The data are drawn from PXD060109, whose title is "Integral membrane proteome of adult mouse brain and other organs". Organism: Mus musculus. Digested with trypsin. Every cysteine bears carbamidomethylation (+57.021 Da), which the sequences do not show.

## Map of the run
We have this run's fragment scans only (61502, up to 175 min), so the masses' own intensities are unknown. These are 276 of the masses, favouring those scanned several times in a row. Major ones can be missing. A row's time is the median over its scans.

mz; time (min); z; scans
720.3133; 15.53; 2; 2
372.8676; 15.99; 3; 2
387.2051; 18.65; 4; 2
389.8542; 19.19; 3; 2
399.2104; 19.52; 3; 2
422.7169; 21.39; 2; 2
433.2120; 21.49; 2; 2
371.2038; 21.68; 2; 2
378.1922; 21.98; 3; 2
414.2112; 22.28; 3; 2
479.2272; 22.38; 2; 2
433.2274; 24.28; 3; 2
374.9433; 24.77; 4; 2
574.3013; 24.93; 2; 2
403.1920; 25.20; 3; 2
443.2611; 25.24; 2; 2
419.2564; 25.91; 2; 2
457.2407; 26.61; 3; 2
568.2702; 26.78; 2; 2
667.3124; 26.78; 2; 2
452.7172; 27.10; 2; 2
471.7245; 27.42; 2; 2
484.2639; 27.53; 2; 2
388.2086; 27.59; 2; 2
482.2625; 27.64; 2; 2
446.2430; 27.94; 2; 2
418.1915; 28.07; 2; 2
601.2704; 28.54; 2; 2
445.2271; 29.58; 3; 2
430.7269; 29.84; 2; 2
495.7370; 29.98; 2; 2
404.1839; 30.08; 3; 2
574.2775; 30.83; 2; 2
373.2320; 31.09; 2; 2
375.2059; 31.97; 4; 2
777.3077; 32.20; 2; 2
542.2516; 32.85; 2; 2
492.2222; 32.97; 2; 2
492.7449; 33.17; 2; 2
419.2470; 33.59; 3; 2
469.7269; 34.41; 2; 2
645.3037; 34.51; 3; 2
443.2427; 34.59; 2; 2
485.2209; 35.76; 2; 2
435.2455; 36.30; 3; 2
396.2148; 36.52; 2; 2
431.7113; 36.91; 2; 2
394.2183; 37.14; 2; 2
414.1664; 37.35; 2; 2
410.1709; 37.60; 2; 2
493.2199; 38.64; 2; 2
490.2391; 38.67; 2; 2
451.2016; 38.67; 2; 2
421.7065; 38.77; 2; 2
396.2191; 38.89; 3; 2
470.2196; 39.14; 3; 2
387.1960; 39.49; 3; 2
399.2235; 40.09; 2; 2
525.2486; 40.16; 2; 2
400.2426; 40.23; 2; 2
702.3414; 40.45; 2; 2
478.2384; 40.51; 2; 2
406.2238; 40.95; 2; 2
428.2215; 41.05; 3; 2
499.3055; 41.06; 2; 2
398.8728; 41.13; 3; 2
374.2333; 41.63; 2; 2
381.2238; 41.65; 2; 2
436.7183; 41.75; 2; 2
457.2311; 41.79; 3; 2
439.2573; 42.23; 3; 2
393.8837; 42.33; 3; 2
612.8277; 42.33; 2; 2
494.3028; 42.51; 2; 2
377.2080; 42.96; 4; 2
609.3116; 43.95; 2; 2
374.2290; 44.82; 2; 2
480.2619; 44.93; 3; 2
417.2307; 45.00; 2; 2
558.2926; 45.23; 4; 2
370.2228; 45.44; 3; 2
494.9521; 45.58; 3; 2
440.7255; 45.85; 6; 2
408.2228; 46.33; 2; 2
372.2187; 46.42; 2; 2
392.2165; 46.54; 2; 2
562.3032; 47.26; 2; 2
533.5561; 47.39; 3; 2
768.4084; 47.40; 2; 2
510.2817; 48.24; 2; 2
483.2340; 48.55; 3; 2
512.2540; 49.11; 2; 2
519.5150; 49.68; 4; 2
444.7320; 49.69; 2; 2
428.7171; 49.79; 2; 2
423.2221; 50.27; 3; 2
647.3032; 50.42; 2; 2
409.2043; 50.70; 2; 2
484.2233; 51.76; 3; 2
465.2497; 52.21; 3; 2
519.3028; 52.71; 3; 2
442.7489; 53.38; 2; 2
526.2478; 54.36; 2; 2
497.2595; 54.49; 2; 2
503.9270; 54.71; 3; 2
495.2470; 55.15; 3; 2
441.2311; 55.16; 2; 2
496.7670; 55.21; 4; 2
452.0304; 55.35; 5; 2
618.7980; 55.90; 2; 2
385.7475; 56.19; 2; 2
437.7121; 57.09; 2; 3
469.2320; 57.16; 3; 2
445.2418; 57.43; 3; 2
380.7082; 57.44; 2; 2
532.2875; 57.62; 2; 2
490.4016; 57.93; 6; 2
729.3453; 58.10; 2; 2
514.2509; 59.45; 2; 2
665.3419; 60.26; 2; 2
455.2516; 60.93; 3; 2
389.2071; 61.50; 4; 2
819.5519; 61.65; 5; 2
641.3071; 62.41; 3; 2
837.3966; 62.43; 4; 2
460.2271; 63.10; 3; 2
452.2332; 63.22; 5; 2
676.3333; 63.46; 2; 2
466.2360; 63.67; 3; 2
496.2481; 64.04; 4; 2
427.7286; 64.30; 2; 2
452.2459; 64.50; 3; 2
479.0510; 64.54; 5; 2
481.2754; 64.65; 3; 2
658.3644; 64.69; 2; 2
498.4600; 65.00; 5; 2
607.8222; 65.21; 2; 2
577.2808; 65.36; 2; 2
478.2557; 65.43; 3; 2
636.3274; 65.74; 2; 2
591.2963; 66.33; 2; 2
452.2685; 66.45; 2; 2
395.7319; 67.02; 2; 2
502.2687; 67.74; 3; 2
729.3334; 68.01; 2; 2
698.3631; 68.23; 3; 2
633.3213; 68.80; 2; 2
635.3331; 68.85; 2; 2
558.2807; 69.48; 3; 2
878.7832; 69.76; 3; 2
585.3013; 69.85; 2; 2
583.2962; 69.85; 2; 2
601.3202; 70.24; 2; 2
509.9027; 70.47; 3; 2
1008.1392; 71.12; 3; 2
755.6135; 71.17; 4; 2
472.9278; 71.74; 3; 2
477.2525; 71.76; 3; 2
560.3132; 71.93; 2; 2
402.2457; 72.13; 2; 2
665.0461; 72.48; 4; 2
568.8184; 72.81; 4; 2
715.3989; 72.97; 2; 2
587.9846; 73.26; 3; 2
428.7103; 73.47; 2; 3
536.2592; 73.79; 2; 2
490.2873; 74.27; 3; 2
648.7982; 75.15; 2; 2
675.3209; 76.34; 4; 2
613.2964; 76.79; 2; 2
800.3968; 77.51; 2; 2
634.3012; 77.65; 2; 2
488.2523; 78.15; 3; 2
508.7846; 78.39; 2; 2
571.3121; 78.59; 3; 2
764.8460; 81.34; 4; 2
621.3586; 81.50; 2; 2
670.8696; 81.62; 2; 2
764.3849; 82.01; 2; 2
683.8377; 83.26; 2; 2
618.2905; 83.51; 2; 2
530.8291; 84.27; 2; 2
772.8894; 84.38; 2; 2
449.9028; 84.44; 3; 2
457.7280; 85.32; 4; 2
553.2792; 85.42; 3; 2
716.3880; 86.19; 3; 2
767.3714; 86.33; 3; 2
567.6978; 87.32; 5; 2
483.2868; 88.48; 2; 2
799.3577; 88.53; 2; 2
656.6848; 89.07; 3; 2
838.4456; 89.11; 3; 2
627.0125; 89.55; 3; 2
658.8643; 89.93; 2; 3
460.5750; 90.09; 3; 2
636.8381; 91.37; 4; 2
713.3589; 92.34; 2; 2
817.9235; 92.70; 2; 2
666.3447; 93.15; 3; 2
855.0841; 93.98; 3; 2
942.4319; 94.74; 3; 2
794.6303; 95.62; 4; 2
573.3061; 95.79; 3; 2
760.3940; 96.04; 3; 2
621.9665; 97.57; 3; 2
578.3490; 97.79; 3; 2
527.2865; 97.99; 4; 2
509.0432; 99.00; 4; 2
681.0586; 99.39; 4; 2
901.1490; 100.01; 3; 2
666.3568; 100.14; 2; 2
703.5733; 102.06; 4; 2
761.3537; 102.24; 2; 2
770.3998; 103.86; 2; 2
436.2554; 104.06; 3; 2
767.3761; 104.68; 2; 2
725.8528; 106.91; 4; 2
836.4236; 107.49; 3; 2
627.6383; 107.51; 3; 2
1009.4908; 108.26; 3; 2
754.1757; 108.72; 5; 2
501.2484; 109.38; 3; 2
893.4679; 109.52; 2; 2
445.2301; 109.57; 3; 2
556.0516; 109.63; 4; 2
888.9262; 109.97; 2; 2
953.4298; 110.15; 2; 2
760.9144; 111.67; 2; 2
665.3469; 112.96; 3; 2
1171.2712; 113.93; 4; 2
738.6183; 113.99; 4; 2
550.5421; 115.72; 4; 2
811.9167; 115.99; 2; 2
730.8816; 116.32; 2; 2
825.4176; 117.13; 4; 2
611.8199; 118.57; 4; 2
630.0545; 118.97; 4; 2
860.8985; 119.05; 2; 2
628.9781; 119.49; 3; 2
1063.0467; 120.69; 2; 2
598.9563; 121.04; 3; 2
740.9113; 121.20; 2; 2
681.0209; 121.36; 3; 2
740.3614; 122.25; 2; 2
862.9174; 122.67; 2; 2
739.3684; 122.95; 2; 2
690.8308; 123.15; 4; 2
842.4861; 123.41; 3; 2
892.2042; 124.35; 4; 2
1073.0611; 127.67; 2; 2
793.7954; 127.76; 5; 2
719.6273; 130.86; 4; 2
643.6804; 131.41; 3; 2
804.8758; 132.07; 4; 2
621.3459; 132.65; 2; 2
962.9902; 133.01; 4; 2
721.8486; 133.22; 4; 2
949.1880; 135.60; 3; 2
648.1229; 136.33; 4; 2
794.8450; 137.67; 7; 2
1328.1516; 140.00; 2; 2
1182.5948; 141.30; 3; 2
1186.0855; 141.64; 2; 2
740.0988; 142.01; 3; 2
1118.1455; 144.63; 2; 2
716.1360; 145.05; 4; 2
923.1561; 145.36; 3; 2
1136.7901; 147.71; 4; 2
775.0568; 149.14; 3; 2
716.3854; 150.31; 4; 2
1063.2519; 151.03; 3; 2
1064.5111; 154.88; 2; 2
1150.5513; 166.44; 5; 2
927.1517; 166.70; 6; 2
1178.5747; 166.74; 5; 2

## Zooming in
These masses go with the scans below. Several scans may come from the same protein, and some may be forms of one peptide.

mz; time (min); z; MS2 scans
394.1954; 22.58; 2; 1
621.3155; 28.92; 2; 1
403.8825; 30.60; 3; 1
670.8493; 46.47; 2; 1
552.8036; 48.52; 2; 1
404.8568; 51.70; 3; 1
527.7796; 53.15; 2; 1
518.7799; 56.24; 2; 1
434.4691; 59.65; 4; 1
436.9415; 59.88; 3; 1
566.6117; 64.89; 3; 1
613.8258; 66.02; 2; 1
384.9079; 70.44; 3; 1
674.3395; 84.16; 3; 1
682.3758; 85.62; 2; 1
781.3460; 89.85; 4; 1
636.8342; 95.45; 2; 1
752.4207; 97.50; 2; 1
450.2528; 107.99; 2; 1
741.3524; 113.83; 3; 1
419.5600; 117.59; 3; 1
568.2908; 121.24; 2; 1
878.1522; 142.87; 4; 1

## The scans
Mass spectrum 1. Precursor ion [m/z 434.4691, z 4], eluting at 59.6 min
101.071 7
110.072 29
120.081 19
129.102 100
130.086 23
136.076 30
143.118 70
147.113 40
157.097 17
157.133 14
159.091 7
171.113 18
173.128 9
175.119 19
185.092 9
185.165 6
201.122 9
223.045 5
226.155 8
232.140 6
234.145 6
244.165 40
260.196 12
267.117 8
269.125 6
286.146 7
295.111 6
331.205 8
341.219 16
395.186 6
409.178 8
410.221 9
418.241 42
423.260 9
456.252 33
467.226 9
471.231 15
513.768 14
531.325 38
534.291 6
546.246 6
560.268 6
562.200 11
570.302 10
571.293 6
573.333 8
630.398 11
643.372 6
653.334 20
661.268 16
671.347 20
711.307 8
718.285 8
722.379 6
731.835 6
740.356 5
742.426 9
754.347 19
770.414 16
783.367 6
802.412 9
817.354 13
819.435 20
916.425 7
Peptide candidates:
1. VGVN[Deamidated]GDHHVPGNQYLK [90%]
Source protein: Phospholipid phosphatase-related protein type 4 (Plppr4, Q7TME0)
Peaks accounted for:
101.071	Q immonium
110.072	H immonium
129.102	a2
130.086	y1-NH3
136.076	Y immonium
147.113	y1
157.097	b2
260.196	y2
269.125	internal PGN
409.178	b8++
410.221	y7++
423.260	y3
534.291	y4-NH3
722.379	y6
731.835	y13-NH3++
740.356	y13++
802.412	y7-NH3
817.354	b8
819.435	y7
916.425	b9

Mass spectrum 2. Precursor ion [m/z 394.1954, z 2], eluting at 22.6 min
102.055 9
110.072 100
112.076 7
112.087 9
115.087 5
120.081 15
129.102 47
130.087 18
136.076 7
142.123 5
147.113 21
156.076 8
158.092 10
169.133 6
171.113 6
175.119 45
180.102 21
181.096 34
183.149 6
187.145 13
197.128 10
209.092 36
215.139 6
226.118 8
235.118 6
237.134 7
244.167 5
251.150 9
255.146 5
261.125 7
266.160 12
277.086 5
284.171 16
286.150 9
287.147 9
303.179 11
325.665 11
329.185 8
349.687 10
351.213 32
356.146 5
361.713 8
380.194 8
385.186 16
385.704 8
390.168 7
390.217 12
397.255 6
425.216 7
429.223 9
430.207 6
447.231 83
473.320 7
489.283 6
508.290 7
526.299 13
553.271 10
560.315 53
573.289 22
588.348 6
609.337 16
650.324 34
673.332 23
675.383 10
Peptide candidates: unidentified

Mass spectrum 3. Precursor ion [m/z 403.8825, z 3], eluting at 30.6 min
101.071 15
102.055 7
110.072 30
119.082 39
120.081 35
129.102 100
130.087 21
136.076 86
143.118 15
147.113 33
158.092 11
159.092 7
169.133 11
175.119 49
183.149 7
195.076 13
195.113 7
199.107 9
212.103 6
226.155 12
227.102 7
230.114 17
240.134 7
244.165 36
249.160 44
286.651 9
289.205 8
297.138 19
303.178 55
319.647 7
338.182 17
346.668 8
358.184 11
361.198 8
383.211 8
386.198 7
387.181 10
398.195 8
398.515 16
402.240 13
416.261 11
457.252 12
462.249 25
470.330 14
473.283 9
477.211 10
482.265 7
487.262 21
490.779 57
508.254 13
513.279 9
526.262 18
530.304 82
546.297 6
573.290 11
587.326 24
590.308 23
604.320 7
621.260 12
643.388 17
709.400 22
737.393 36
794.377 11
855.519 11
Peptide candidates:
1. TVHTSPGGGLGAR [99%]
Source protein: Phospholipid phosphatase-related protein type 4 (Plppr4, Q7TME0)
Peaks accounted for:
110.072	H immonium
158.092	y1-NH3
175.119	y1
212.103	internal PGG
303.178	y3
338.182	b3
416.261	y4
473.283	y5
508.254	b5-H2O
513.279	y6-NH3
526.262	b5
530.304	y6
587.326	y7
794.377	b9

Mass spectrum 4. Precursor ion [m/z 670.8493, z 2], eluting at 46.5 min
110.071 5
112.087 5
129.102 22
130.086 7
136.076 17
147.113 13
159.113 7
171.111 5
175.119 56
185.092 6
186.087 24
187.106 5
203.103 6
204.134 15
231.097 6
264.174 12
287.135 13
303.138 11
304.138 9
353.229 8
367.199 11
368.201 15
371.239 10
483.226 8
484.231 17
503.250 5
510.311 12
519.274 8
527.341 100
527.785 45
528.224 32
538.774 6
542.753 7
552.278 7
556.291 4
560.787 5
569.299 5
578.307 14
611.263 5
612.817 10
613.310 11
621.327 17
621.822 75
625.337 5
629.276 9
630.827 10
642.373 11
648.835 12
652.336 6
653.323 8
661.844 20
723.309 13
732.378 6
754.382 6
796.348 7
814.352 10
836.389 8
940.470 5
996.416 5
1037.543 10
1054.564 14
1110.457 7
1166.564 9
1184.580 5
Peptide candidates:
1. ANTPSVEDPVRR [90%]
Source protein: Phospholipid phosphatase-related protein type 4 (Plppr4, Q7TME0)
Peaks accounted for:
112.087	R-NH3 immonium
159.113	internal SV-CO
175.119	y1
185.092	internal PS
186.087	b2
187.106	internal SV
287.135	b3
353.229	internal PVR
510.311	y4-NH3
519.274	y9-NH3++
527.341	y4
527.785	y9++
552.278	b6-H2O
569.299	y10-H2O++
578.307	y10++
625.337	y5-NH3
642.373	y5
661.844	precursor-H2O++
754.382	y6-NH3
796.348	b8-H2O
814.352	b8
1037.543	y9-NH3
1054.564	y9

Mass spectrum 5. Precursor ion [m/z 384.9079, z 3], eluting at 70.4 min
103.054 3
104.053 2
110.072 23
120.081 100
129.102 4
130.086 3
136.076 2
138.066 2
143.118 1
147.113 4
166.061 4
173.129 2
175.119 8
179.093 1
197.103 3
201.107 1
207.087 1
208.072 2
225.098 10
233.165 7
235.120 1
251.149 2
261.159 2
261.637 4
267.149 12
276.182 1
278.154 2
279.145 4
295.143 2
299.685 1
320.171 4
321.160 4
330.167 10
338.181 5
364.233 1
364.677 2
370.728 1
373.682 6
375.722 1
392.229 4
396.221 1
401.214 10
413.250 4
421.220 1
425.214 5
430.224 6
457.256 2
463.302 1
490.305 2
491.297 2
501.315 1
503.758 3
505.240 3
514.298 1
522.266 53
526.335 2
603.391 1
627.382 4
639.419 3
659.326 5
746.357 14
Peptide candidates:
1. KGNIILIPER [90%]
Source protein: Phospholipid phosphatase-related protein type 4 (Plppr4, Q7TME0)
Peaks accounted for:
175.119	y1
396.221	b4-NH3
401.214	y3
413.250	b4
514.298	y4
526.335	b5
627.382	y5
639.419	b6
Probable second peptide in the scan: FFLSHPSYR, 3+, precursor 385.20. Ions: b2 295.143, y2 338.181, y3 425.214, y4 522.266, y5 659.326, y6 746.357

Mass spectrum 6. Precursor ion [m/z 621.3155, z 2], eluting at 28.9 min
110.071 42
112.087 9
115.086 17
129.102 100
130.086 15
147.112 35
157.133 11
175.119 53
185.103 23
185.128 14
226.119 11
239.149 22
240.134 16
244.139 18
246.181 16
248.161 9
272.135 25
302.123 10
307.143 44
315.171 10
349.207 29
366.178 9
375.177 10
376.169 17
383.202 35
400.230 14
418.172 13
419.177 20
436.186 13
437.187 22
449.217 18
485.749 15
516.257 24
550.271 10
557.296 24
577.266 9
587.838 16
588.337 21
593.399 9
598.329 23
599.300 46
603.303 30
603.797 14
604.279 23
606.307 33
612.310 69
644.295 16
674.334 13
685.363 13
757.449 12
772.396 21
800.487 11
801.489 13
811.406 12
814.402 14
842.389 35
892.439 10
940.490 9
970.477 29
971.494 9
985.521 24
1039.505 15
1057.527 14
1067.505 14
Peptide candidates:
1. [Formyl]-RSPTSSPTPQR [85%]
Source protein: Dynamin-1 (Dnm1, P39053)
Peaks accounted for:
112.087	R-NH3 immonium
175.119	y1
185.103	b1
244.139	a2
272.135	b2
383.202	y3-NH3
400.230	y3
485.749	y9++
598.329	y5
612.310	precursor-H2O++
644.295	b6
685.363	y6
772.396	y7
814.402	a8
842.389	b8
1039.505	y10-H2O
1057.527	y10
1067.505	b10

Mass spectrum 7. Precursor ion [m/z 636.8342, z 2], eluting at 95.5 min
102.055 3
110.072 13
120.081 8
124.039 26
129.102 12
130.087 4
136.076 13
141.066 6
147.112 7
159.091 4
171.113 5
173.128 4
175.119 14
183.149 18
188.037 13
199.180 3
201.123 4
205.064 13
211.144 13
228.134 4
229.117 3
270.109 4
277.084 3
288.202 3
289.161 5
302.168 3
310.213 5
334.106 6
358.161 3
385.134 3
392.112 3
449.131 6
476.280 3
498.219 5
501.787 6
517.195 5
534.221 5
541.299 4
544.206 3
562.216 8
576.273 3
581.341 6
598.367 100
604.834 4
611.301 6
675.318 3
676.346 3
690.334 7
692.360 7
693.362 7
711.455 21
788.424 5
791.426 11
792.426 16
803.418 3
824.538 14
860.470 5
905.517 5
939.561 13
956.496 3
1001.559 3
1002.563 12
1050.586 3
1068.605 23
Peptide candidates:
1. GM[Oxidation]EDLIPLVNR [99%]
Source protein: Dynamin-1 (Dnm1, P39053)
Peaks accounted for:
102.055	E immonium
141.066	b2-CH4SO
175.119	y1
183.149	internal IP-CO
201.123	internal DL-CO
205.064	b2
211.144	internal IP
229.117	internal DL
270.109	b3-CH4SO
277.084	internal M[Oxidation]E
289.161	y2
310.213	internal PLV
334.106	b3
358.161	internal EDL
385.134	b4-CH4SO
392.112	internal M[Oxidation]ED
449.131	b4
498.219	b5-CH4SO
534.221	a5
544.206	b5-H2O
562.216	b5
581.341	y5-NH3
598.367	y5
604.834	precursor-CH4SO++
611.301	b6-CH4SO
711.455	y6
824.538	y7
939.561	y8
1050.586	y9-H2O
1068.605	y9

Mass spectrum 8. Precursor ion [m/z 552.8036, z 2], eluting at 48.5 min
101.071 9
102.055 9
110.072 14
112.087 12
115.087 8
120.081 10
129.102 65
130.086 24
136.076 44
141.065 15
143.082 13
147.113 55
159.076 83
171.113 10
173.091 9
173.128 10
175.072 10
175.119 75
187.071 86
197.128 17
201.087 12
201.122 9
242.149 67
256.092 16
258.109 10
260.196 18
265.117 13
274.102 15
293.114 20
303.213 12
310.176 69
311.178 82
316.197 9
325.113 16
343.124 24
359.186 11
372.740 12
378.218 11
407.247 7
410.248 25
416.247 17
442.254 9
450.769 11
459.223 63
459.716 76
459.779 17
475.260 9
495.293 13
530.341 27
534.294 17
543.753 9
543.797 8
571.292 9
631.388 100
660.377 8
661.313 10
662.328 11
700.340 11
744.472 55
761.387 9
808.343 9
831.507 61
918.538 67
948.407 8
Peptide candidates:
1. DASSLTNLKR [99%]
Source protein: Phospholipid phosphatase-related protein type 4 (Plppr4, Q7TME0)
Peaks accounted for:
112.087	R-NH3 immonium
159.076	a2
173.128	internal SL-CO
175.072	internal SS
175.119	y1
187.071	b2
201.122	internal SL
256.092	b3-H2O
274.102	b3
303.213	y2
316.197	y5++
343.124	b4-H2O
372.740	y6++
407.247	y7-H2O++
450.769	y8-H2O++
495.293	y9++
530.341	y4
543.797	precursor-H2O++
631.388	y5
744.472	y6
831.507	y7
918.538	y8

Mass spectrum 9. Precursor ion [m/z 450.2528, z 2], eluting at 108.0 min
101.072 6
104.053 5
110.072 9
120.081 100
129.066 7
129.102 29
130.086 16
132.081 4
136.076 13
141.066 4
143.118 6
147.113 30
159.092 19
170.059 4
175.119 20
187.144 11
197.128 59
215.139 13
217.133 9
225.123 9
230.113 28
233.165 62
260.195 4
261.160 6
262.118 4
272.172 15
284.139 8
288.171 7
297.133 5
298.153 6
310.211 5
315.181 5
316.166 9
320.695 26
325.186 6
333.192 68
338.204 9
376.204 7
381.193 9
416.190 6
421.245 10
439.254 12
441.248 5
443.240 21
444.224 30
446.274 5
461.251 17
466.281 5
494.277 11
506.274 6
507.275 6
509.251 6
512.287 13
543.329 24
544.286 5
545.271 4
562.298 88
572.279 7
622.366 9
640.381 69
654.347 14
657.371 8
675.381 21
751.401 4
Peptide candidates:
1. [Gln->pyro-Glu]-QLLTQWK [99%]
Source protein: Phospholipid phosphatase-related protein type 4 (Plppr4, Q7TME0) (or a close relative)
Peaks accounted for:
101.072	Q immonium
129.102	y1-H2O
130.086	y1-NH3
147.113	y1
159.092	W immonium
197.128	a2
225.123	b2
310.211	a3
315.181	y2-H2O
316.166	y2-NH3
333.192	y2
338.204	b3
416.190	internal TQW
421.245	b4-H2O
439.254	b4
441.248	precursor-H2O++
443.240	y3-H2O
444.224	y3-NH3
461.251	y3
544.286	y4-H2O
545.271	y4-NH3
562.298	y4
657.371	y5-H2O
675.381	y5

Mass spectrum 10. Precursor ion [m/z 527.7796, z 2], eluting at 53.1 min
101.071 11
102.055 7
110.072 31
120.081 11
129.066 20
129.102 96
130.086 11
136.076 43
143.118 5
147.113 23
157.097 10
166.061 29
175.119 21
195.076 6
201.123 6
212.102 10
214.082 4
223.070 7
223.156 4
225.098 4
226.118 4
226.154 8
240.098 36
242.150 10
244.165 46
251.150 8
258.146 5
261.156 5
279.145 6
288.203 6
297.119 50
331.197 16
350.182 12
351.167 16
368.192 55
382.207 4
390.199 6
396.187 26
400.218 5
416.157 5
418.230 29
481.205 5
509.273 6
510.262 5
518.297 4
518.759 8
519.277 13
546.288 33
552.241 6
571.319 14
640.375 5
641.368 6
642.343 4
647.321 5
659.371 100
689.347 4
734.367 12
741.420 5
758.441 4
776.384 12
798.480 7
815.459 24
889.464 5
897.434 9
Peptide candidates:
1. [Gln->pyro-Glu]-QQGVLQSSPK [99%]
Source protein: Phospholipid phosphatase-related protein type 4 (Plppr4, Q7TME0)
Peaks accounted for:
101.071	Q immonium
129.102	y1-H2O
130.086	y1-NH3
147.113	y1
157.097	internal GV
212.102	a2
223.070	b2-NH3
226.154	y2-H2O
240.098	b2
242.150	internal LQ
244.165	y2
297.119	b3
331.197	y3
368.192	a4
396.187	b4
400.218	y4-H2O
418.230	y4
509.273	b5
546.288	y5
642.343	y6-NH3
659.371	y6
741.420	y7-NH3
758.441	y7
815.459	y8

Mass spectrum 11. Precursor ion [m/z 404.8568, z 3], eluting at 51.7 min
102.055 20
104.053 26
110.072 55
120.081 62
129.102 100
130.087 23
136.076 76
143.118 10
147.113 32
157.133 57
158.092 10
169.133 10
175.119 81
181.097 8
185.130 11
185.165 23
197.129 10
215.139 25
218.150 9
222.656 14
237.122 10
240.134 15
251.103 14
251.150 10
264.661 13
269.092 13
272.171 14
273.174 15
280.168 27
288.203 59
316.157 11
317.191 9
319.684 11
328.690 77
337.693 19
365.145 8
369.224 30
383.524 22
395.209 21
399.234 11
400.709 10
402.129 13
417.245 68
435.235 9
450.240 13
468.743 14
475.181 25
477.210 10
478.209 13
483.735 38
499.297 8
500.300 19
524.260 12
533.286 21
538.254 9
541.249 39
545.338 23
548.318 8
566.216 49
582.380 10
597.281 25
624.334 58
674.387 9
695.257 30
Peptide candidates:
1. M[Oxidation]EFDEKELR [99%]
Source protein: Dynamin-1 (Dnm1, P39053)
Peaks accounted for:
102.055	E immonium
104.053	M immonium
120.081	F immonium
158.092	y1-NH3
175.119	y1
264.661	y4-NH3++
273.174	y4++
288.203	y2
328.690	y5-H2O++
337.693	y5++
383.524	precursor-CH4SO+++
395.209	y6++
399.234	y3-H2O
417.245	y3
468.743	y7++
475.181	b4-CH4SO
524.260	y8-H2O++
545.338	y4
674.387	y5

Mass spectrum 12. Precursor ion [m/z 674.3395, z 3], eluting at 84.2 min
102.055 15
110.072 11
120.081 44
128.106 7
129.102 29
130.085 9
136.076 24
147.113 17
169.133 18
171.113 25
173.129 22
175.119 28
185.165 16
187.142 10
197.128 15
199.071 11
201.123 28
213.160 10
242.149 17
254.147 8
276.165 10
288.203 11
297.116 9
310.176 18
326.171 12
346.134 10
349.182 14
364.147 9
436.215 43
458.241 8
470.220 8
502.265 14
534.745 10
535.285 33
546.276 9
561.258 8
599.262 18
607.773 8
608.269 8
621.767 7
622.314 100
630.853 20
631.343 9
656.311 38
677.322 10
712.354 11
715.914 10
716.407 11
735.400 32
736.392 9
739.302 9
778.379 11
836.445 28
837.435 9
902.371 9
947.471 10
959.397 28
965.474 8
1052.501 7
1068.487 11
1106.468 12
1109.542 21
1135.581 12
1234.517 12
Peptide candidates:
1. VTPVEGSEIGSETLSVSSSR [99%]
Source protein: Phospholipid phosphatase-related protein type 4 (Plppr4, Q7TME0)
Peaks accounted for:
102.055	E immonium
173.129	a2
175.119	y1
201.123	b2
326.171	internal PVE
349.182	y3
436.215	y4
470.220	internal PVEGS
535.285	y5
599.262	internal PVEGSE
622.314	y6
735.400	y7
836.445	y8
947.471	y9-H2O
1109.542	y11

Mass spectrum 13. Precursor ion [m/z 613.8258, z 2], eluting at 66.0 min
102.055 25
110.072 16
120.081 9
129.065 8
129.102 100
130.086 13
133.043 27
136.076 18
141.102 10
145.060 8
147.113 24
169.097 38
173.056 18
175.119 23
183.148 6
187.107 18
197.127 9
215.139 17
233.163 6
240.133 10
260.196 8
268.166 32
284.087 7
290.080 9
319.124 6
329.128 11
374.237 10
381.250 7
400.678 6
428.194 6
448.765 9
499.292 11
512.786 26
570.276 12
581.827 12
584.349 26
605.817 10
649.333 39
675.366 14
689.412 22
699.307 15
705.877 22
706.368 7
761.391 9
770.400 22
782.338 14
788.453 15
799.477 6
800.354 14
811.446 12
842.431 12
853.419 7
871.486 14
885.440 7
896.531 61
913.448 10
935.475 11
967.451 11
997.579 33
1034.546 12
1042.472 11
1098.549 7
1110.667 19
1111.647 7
Peptide candidates:
1. KYM[Oxidation]LSVDNLK [90%]
Source protein: Dynamin-1 (Dnm1, P39053)
Peaks accounted for:
129.102	y1-H2O
130.086	y1-NH3
136.076	Y immonium
147.113	y1
260.196	y2
374.237	y3
581.827	precursor-CH4SO++
675.366	y6
788.453	y7
853.419	b7
871.486	y8-CH4SO
935.475	y8
967.451	b8
1034.546	y9-CH4SO
1098.549	y9
Probable second peptide in the scan: DGECPAVITPSKPLAQR, 3+, precursor 613.65. Ions: b2 173.056, y1 175.119, y5 584.349, y7 799.477, y8 896.531, y9 997.579, y10 1110.667

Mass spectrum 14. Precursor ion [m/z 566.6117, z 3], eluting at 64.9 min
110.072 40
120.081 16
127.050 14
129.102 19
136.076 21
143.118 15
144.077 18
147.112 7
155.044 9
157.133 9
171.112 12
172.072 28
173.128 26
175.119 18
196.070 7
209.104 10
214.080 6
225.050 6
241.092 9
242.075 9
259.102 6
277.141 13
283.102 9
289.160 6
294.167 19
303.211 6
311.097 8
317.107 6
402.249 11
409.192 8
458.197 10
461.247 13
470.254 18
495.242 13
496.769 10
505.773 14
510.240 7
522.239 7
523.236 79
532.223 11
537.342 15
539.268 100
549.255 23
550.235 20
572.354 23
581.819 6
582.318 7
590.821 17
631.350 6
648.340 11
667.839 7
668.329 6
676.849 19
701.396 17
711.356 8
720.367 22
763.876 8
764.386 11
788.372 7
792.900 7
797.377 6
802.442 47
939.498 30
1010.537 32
Peptide candidates:
1. NGSSGDGIAHTEGILNR [99%]
Source protein: Phospholipid phosphatase-related protein type 4 (Plppr4, Q7TME0)
Peaks accounted for:
110.072	H immonium
143.118	internal GI-CO
144.077	a2
155.044	b2-NH3
171.112	internal GI
172.072	b2
175.119	y1
209.104	internal AH
241.092	b3-H2O
242.075	b3-NH3
259.102	b3
289.160	y2
317.107	internal SGDG
402.249	y3
461.247	y8-H2O++
470.254	y8++
496.769	y9-H2O++
505.773	y9++
572.354	y5
581.819	y11-H2O++
582.318	y11-NH3++
590.821	y11++
648.340	y12++
667.839	y13-H2O++
668.329	y13-NH3++
676.849	y13++
701.396	y6
711.356	y14-H2O++
720.367	y14++
763.876	y15++
802.442	y7
939.498	y8
1010.537	y9

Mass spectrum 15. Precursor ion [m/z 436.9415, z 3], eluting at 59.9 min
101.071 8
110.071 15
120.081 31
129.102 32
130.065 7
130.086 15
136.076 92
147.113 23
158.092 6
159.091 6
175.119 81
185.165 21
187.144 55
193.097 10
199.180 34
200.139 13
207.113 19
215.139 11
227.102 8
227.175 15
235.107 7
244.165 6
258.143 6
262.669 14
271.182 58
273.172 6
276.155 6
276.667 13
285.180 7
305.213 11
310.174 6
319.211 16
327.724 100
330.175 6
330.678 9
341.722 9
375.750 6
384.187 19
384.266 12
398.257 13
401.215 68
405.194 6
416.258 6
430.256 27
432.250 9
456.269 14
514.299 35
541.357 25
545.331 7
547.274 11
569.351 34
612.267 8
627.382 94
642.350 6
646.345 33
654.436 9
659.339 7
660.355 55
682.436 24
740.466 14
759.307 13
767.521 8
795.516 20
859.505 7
Compared with scan 5, this peptide measures about 156.10 Da heavier. Shared peaks include that scan's y1, y3, y4 and y5. Moved by the same mass: scan 5's b4 to 569.351 (b5 here), b5 to 682.436 (b6 here), b6 to 795.516 (b7 here).
Peptide candidates:
1. RKGNIILIPER [99%]
Source protein: Phospholipid phosphatase-related protein type 4 (Plppr4, Q7TME0)
Peaks accounted for:
158.092	y1-NH3
175.119	y1
276.667	b5-NH3++
285.180	b5++
341.722	b6++
384.187	y3-NH3
401.215	y3
456.269	b4
514.299	y4
541.357	a5
569.351	b5
627.382	y5
682.436	b6
740.466	y6
767.521	a7
795.516	b7

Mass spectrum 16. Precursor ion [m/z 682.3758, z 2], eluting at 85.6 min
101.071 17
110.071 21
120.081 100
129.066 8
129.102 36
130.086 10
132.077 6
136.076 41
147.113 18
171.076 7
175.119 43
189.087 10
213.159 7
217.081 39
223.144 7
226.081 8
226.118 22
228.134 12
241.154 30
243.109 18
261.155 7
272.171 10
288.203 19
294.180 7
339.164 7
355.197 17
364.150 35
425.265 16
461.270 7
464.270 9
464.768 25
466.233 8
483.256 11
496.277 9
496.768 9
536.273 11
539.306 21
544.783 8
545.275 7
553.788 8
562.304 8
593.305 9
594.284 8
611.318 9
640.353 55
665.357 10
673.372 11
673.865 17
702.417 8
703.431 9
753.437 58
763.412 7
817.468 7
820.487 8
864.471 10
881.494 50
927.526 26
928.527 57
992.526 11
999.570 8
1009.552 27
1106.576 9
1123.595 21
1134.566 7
Peptide candidates:
1. [Formyl]-VLNQQLTNHIR [75%]
Source protein: Dynamin-1 (Dnm1, P39053) (or a close relative), if the peptide is right
Peaks accounted for:
101.071	Q immonium
110.071	H immonium
175.119	y1
213.159	a2
223.144	b2-H2O
228.134	internal LN
241.154	b2
243.109	internal NQ
288.203	y2
355.197	b3
425.265	y3
466.233	b4-NH3
483.256	b4
496.277	y8-H2O++
496.768	y8-NH3++
539.306	y4
553.788	y9-NH3++
562.304	y9++
593.305	b5-H2O
594.284	b5-NH3
611.318	b5
640.353	y5
673.372	precursor-H2O++
673.865	precursor-NH3++
753.437	y6
864.471	y7-NH3
881.494	y7
992.526	y8-NH3
1009.552	y8
1106.576	y9-NH3
1123.595	y9

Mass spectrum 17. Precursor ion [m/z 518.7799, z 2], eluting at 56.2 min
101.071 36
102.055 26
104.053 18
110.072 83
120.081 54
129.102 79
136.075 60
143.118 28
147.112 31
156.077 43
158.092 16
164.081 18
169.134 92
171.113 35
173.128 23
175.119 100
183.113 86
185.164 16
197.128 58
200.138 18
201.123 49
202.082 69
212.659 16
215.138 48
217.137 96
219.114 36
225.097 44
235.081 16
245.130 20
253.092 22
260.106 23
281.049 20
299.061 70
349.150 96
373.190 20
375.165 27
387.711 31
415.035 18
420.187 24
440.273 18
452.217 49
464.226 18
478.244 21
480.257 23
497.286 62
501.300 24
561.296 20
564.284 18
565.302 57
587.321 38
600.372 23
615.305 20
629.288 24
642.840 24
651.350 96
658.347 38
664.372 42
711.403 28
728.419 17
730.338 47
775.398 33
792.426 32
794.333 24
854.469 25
Peptide candidates:
1. IMQVIAM[Oxidation]SK [99%]
Source protein: Phospholipid phosphatase-related protein type 4 (Plppr4, Q7TME0)
Peaks accounted for:
101.071	Q immonium
104.053	M immonium
129.102	y1-H2O
147.112	y1
217.137	a2
245.130	b2
373.190	b3
387.711	y7-H2O++
452.217	y4
501.300	y5-CH4SO
565.302	y5
600.372	y6-CH4SO
664.372	y6
775.398	y7-NH3
792.426	y7

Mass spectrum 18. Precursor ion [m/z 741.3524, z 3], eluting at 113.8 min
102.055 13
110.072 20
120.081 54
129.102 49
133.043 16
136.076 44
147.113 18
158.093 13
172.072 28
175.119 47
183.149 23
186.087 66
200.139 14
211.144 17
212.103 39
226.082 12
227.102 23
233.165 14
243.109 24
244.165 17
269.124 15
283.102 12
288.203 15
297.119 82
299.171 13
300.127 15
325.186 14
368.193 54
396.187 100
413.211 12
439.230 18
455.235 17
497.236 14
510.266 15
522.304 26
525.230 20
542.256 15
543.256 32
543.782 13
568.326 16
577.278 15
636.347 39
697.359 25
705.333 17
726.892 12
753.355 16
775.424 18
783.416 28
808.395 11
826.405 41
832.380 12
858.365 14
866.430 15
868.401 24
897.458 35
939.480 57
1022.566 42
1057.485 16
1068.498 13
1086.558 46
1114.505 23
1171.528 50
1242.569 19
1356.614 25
Peptide candidates:
1. NGAGLEPNINAGGCNFNSFLR [99%]
Source protein: Phospholipid phosphatase-related protein type 4 (Plppr4, Q7TME0)
Peaks accounted for:
102.055	E immonium
120.081	F immonium
133.043	C(cam) immonium
158.093	y1-NH3
172.072	b2
175.119	y1
186.087	internal GAG
226.082	b3-NH3
243.109	b3
283.102	b4-NH3
288.203	y2
299.171	internal INA
300.127	b4
325.186	internal PNI
396.187	b5-NH3
413.211	b5
439.230	internal PNIN
510.266	internal PNINA
522.304	y4
525.230	b6-NH3
542.256	b6
636.347	y5
753.355	b8
783.416	y6
832.380	y15-NH3++
866.430	b9
897.458	y7
1057.485	y8
1114.505	y9
1171.528	y10
1242.569	y11
1356.614	y12

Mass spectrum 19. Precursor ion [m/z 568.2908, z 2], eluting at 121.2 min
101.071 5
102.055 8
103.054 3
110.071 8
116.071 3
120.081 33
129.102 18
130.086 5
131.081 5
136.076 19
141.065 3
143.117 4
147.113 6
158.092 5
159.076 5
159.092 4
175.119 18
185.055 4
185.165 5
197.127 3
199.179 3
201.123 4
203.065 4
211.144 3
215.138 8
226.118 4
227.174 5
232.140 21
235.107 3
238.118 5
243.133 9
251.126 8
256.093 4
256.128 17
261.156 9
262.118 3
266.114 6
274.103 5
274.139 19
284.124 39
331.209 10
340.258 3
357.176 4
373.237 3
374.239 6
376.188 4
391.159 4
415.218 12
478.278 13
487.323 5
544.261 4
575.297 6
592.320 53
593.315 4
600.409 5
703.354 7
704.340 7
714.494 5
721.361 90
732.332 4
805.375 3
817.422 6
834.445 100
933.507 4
Peptide candidates:
1. [Formyl]-SSVLENFVGR [65%]
2. S[Formyl]SVLENFVGR [15%]
3. SS[Formyl]VLENFVGR [15%]
Source protein: Dynamin-1 (Dnm1, P39053) (or a close relative)
Peaks accounted for (best match):
102.055	E immonium
120.081	F immonium
158.092	y1-NH3
175.119	y1
185.055	b2-H2O
203.065	b2
215.138	internal LE-CO
232.140	y2
243.133	internal LE
262.118	internal NF
274.139	a3
284.124	b3-H2O
331.209	y3
357.176	internal LEN
391.159	internal ENF
415.218	b4
478.278	y4
544.261	b5
575.297	y5-NH3
592.320	y5
703.354	y6-H2O
704.340	y6-NH3
721.361	y6
805.375	b7
817.422	y7-NH3
834.445	y7
933.507	y8

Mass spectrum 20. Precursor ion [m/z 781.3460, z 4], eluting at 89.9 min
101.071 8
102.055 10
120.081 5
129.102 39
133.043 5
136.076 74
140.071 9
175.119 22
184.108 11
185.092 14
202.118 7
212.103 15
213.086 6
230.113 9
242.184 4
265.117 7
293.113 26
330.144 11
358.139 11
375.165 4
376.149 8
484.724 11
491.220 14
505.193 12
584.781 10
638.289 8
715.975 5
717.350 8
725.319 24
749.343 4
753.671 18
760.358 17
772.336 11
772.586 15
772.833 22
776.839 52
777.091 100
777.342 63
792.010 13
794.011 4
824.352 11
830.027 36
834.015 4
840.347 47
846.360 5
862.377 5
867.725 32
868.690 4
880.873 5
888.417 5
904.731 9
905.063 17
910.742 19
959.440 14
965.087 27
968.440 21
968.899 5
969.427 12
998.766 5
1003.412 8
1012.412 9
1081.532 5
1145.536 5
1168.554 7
Peptide candidates:
1. QTYELNDLNRDSESCESLKDSFGSGDR [99%]
Source protein: Phospholipid phosphatase-related protein type 4 (Plppr4, Q7TME0)
Peaks accounted for:
101.071	a1
102.055	E immonium
120.081	F immonium
133.043	C(cam) immonium
136.076	Y immonium
175.119	y1
202.118	a2
212.103	b2-H2O
213.086	b2-NH3
230.113	b2
242.184	internal LK
265.117	internal TY
293.113	internal YE
330.144	y3-NH3
375.165	b3-H2O
376.149	b3-NH3
484.724	y9++
491.220	y5
505.193	b4-NH3
584.781	y11++
638.289	y6
715.975	y19+++
725.319	y7
749.343	b6
753.671	y20+++
772.833	y14++
776.839	precursor-H2O++++
777.091	precursor-NH3++++
777.342	precursor-NH3++++ 13C
792.010	y21+++
824.352	b14-H2O++
830.027	y22+++
840.347	y8
846.360	b7-H2O
867.725	y23+++
880.873	y16++
910.742	y24+++
959.440	b8-H2O
965.087	y25+++
968.440	y9
968.899	b16-H2O++
998.766	y26+++
1012.412	b17-H2O++
1081.532	y10
1168.554	y11

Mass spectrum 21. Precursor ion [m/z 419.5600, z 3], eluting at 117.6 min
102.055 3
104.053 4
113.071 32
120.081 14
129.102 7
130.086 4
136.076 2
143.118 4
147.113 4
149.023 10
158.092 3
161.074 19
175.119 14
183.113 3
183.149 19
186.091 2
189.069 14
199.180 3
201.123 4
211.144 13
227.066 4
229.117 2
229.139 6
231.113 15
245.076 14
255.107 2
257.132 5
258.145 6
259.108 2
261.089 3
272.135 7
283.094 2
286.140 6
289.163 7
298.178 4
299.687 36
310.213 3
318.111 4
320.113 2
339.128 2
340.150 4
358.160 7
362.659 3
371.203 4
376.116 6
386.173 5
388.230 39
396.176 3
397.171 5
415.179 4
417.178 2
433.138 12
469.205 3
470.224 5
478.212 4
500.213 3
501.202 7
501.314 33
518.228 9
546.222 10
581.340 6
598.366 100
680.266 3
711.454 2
Relative to scan 7, this peptide measures about 16.00 Da lighter. Recurring here: that scan's y1, y2, y5 and y6. Moved by the same mass: scan 7's b2 to 189.069, b3 to 318.111, b4 to 433.138, b5 to 546.222.
Peptide candidates:
1. GMEDLIPLVNR [99%]
Source protein: Dynamin-1 (Dnm1, P39053)
Peaks accounted for:
102.055	E immonium
104.053	M immonium
158.092	y1-NH3
161.074	a2
175.119	y1
183.149	internal IP-CO
189.069	b2
201.123	internal DL-CO
211.144	internal IP
227.066	internal ED-H2O
229.117	internal DL
245.076	internal ED
261.089	internal ME
272.135	y2-NH3
289.163	y2
299.687	y5++
310.213	internal PLV
318.111	b3
340.150	internal EDL-H2O
358.160	internal EDL
371.203	y3-NH3
376.116	internal MED
388.230	y3
433.138	b4
501.314	y4
518.228	a5
546.222	b5
581.340	y5-NH3
598.366	y5
711.454	y6

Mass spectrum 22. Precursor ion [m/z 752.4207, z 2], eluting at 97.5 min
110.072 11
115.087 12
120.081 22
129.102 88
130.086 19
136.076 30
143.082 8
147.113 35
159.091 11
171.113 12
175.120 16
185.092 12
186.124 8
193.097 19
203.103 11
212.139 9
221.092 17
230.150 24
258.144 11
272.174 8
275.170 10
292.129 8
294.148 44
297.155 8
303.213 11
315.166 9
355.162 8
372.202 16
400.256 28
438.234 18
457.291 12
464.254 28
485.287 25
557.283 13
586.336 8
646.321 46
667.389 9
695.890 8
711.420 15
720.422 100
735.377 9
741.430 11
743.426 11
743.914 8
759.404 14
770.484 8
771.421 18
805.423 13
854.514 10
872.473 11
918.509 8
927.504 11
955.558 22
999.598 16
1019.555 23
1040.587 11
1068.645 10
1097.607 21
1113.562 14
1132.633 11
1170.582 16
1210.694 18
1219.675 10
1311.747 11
Peptide candidates:
1. KGWLTINNIGIM[Oxidation]K [99%]
Source protein: Dynamin-1 (Dnm1, P39053)
Peaks accounted for:
129.102	y1-H2O
130.086	y1-NH3
147.113	y1
159.091	W immonium
186.124	b2
230.150	y2-CH4SO
294.148	y2
372.202	b3
400.256	y4-CH4SO
457.291	a4
464.254	y4
485.287	b4
586.336	b5
720.422	precursor-CH4SO++
741.430	y7-CH4SO
743.914	precursor-NH3++
805.423	y7
854.514	y8-CH4SO
918.509	y8
927.504	b8
955.558	y9-CH4SO
1019.555	y9
1040.587	b9
1068.645	y10-CH4SO
1097.607	b10
1132.633	y10
1210.694	b11
1311.747	y12-CH4SO

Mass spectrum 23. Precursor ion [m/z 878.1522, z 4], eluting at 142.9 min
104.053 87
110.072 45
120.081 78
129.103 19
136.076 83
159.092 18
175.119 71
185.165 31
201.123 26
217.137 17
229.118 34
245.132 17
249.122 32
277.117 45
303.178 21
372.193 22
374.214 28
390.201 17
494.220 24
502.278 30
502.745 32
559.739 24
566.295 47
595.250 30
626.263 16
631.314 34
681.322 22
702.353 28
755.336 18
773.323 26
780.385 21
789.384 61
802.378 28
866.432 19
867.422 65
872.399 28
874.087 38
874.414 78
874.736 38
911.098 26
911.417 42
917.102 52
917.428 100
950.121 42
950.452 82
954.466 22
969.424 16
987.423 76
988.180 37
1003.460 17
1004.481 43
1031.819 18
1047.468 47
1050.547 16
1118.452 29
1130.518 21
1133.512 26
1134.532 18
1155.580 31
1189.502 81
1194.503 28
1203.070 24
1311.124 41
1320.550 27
Peptide candidates:
1. EFIFSELLANLYSCGDQNTLM[Oxidation]EESAEQAQR [90%]
Source protein: Dynamin-1 (Dnm1, P39053)
Peaks accounted for:
104.053	M immonium
120.081	F immonium
136.076	Y immonium
175.119	y1
249.122	a2
277.117	b2
303.178	y2
372.193	b3-H2O
374.214	y3
390.201	b3
502.278	y4
631.314	y5
702.353	y6
789.384	y7
866.432	b7
1047.468	y9
1050.547	b9
1194.503	y10

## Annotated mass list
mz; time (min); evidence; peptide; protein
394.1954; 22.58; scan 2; unassigned; -
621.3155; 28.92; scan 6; [Formyl]-RSPTSSPTPQR; Dnm1
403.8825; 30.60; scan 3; TVHTSPGGGLGAR; Plppr4
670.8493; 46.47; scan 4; ANTPSVEDPVRR; Plppr4
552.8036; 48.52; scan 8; DASSLTNLKR; Plppr4
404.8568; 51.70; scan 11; M[Oxidation]EFDEKELR; Dnm1
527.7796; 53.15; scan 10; [Gln->pyro-Glu]-QQGVLQSSPK; Plppr4
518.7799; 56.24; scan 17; IMQVIAM[Oxidation]SK; Plppr4
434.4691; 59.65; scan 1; VGVN[Deamidated]GDHHVPGNQYLK; Plppr4
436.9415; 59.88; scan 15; RKGNIILIPER; Plppr4
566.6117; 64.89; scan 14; NGSSGDGIAHTEGILNR; Plppr4
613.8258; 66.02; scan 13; KYM[Oxidation]LSVDNLK; Dnm1
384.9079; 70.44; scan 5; KGNIILIPER; Plppr4
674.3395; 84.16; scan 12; VTPVEGSEIGSETLSVSSSR; Plppr4
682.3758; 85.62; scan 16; [Formyl]-VLNQQLTNHIR (uncertain); Dnm1 (or a close relative), if the peptide is right
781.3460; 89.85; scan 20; QTYELNDLNRDSESCESLKDSFGSGDR; Plppr4
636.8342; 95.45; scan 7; GM[Oxidation]EDLIPLVNR; Dnm1
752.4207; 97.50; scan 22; KGWLTINNIGIM[Oxidation]K; Dnm1
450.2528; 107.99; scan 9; [Gln->pyro-Glu]-QLLTQWK; Plppr4 (or a close relative)
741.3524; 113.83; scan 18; NGAGLEPNINAGGCNFNSFLR; Plppr4
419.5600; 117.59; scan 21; GMEDLIPLVNR; Dnm1
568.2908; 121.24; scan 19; [Formyl]-SSVLENFVGR (site uncertain); Dnm1 (or a close relative)
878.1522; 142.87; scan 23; EFIFSELLANLYSCGDQNTLM[Oxidation]EESAEQAQR; Dnm1

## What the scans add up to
- Scans 1, 3, 4, 5, 8, 9, 10, 12, 14, 15, 17, 18 and 20: 13 peptides of Phospholipid phosphatase-related protein type 4 (Plppr4, Q7TME0). These scans cover residues 33-45, 154-174, 363-379, 383-392, 421-432, 447-453, 490-505, 578-596, 662-688, 708-727 and 733-743 of its 766 residues. 1 of the peptides could also come from a close relative.
- Scans 6, 7, 11, 13, 19, 21, 22 and 23: 7 peptides of Dynamin-1 (Dnm1, P39053). These scans cover residues 5-15, 45-54, 377-385, 523-535, 562-571, 695-724 and 773-783 of its 867 residues. 1 of the peptides could also come from a close relative. Scan 16 may belong here too.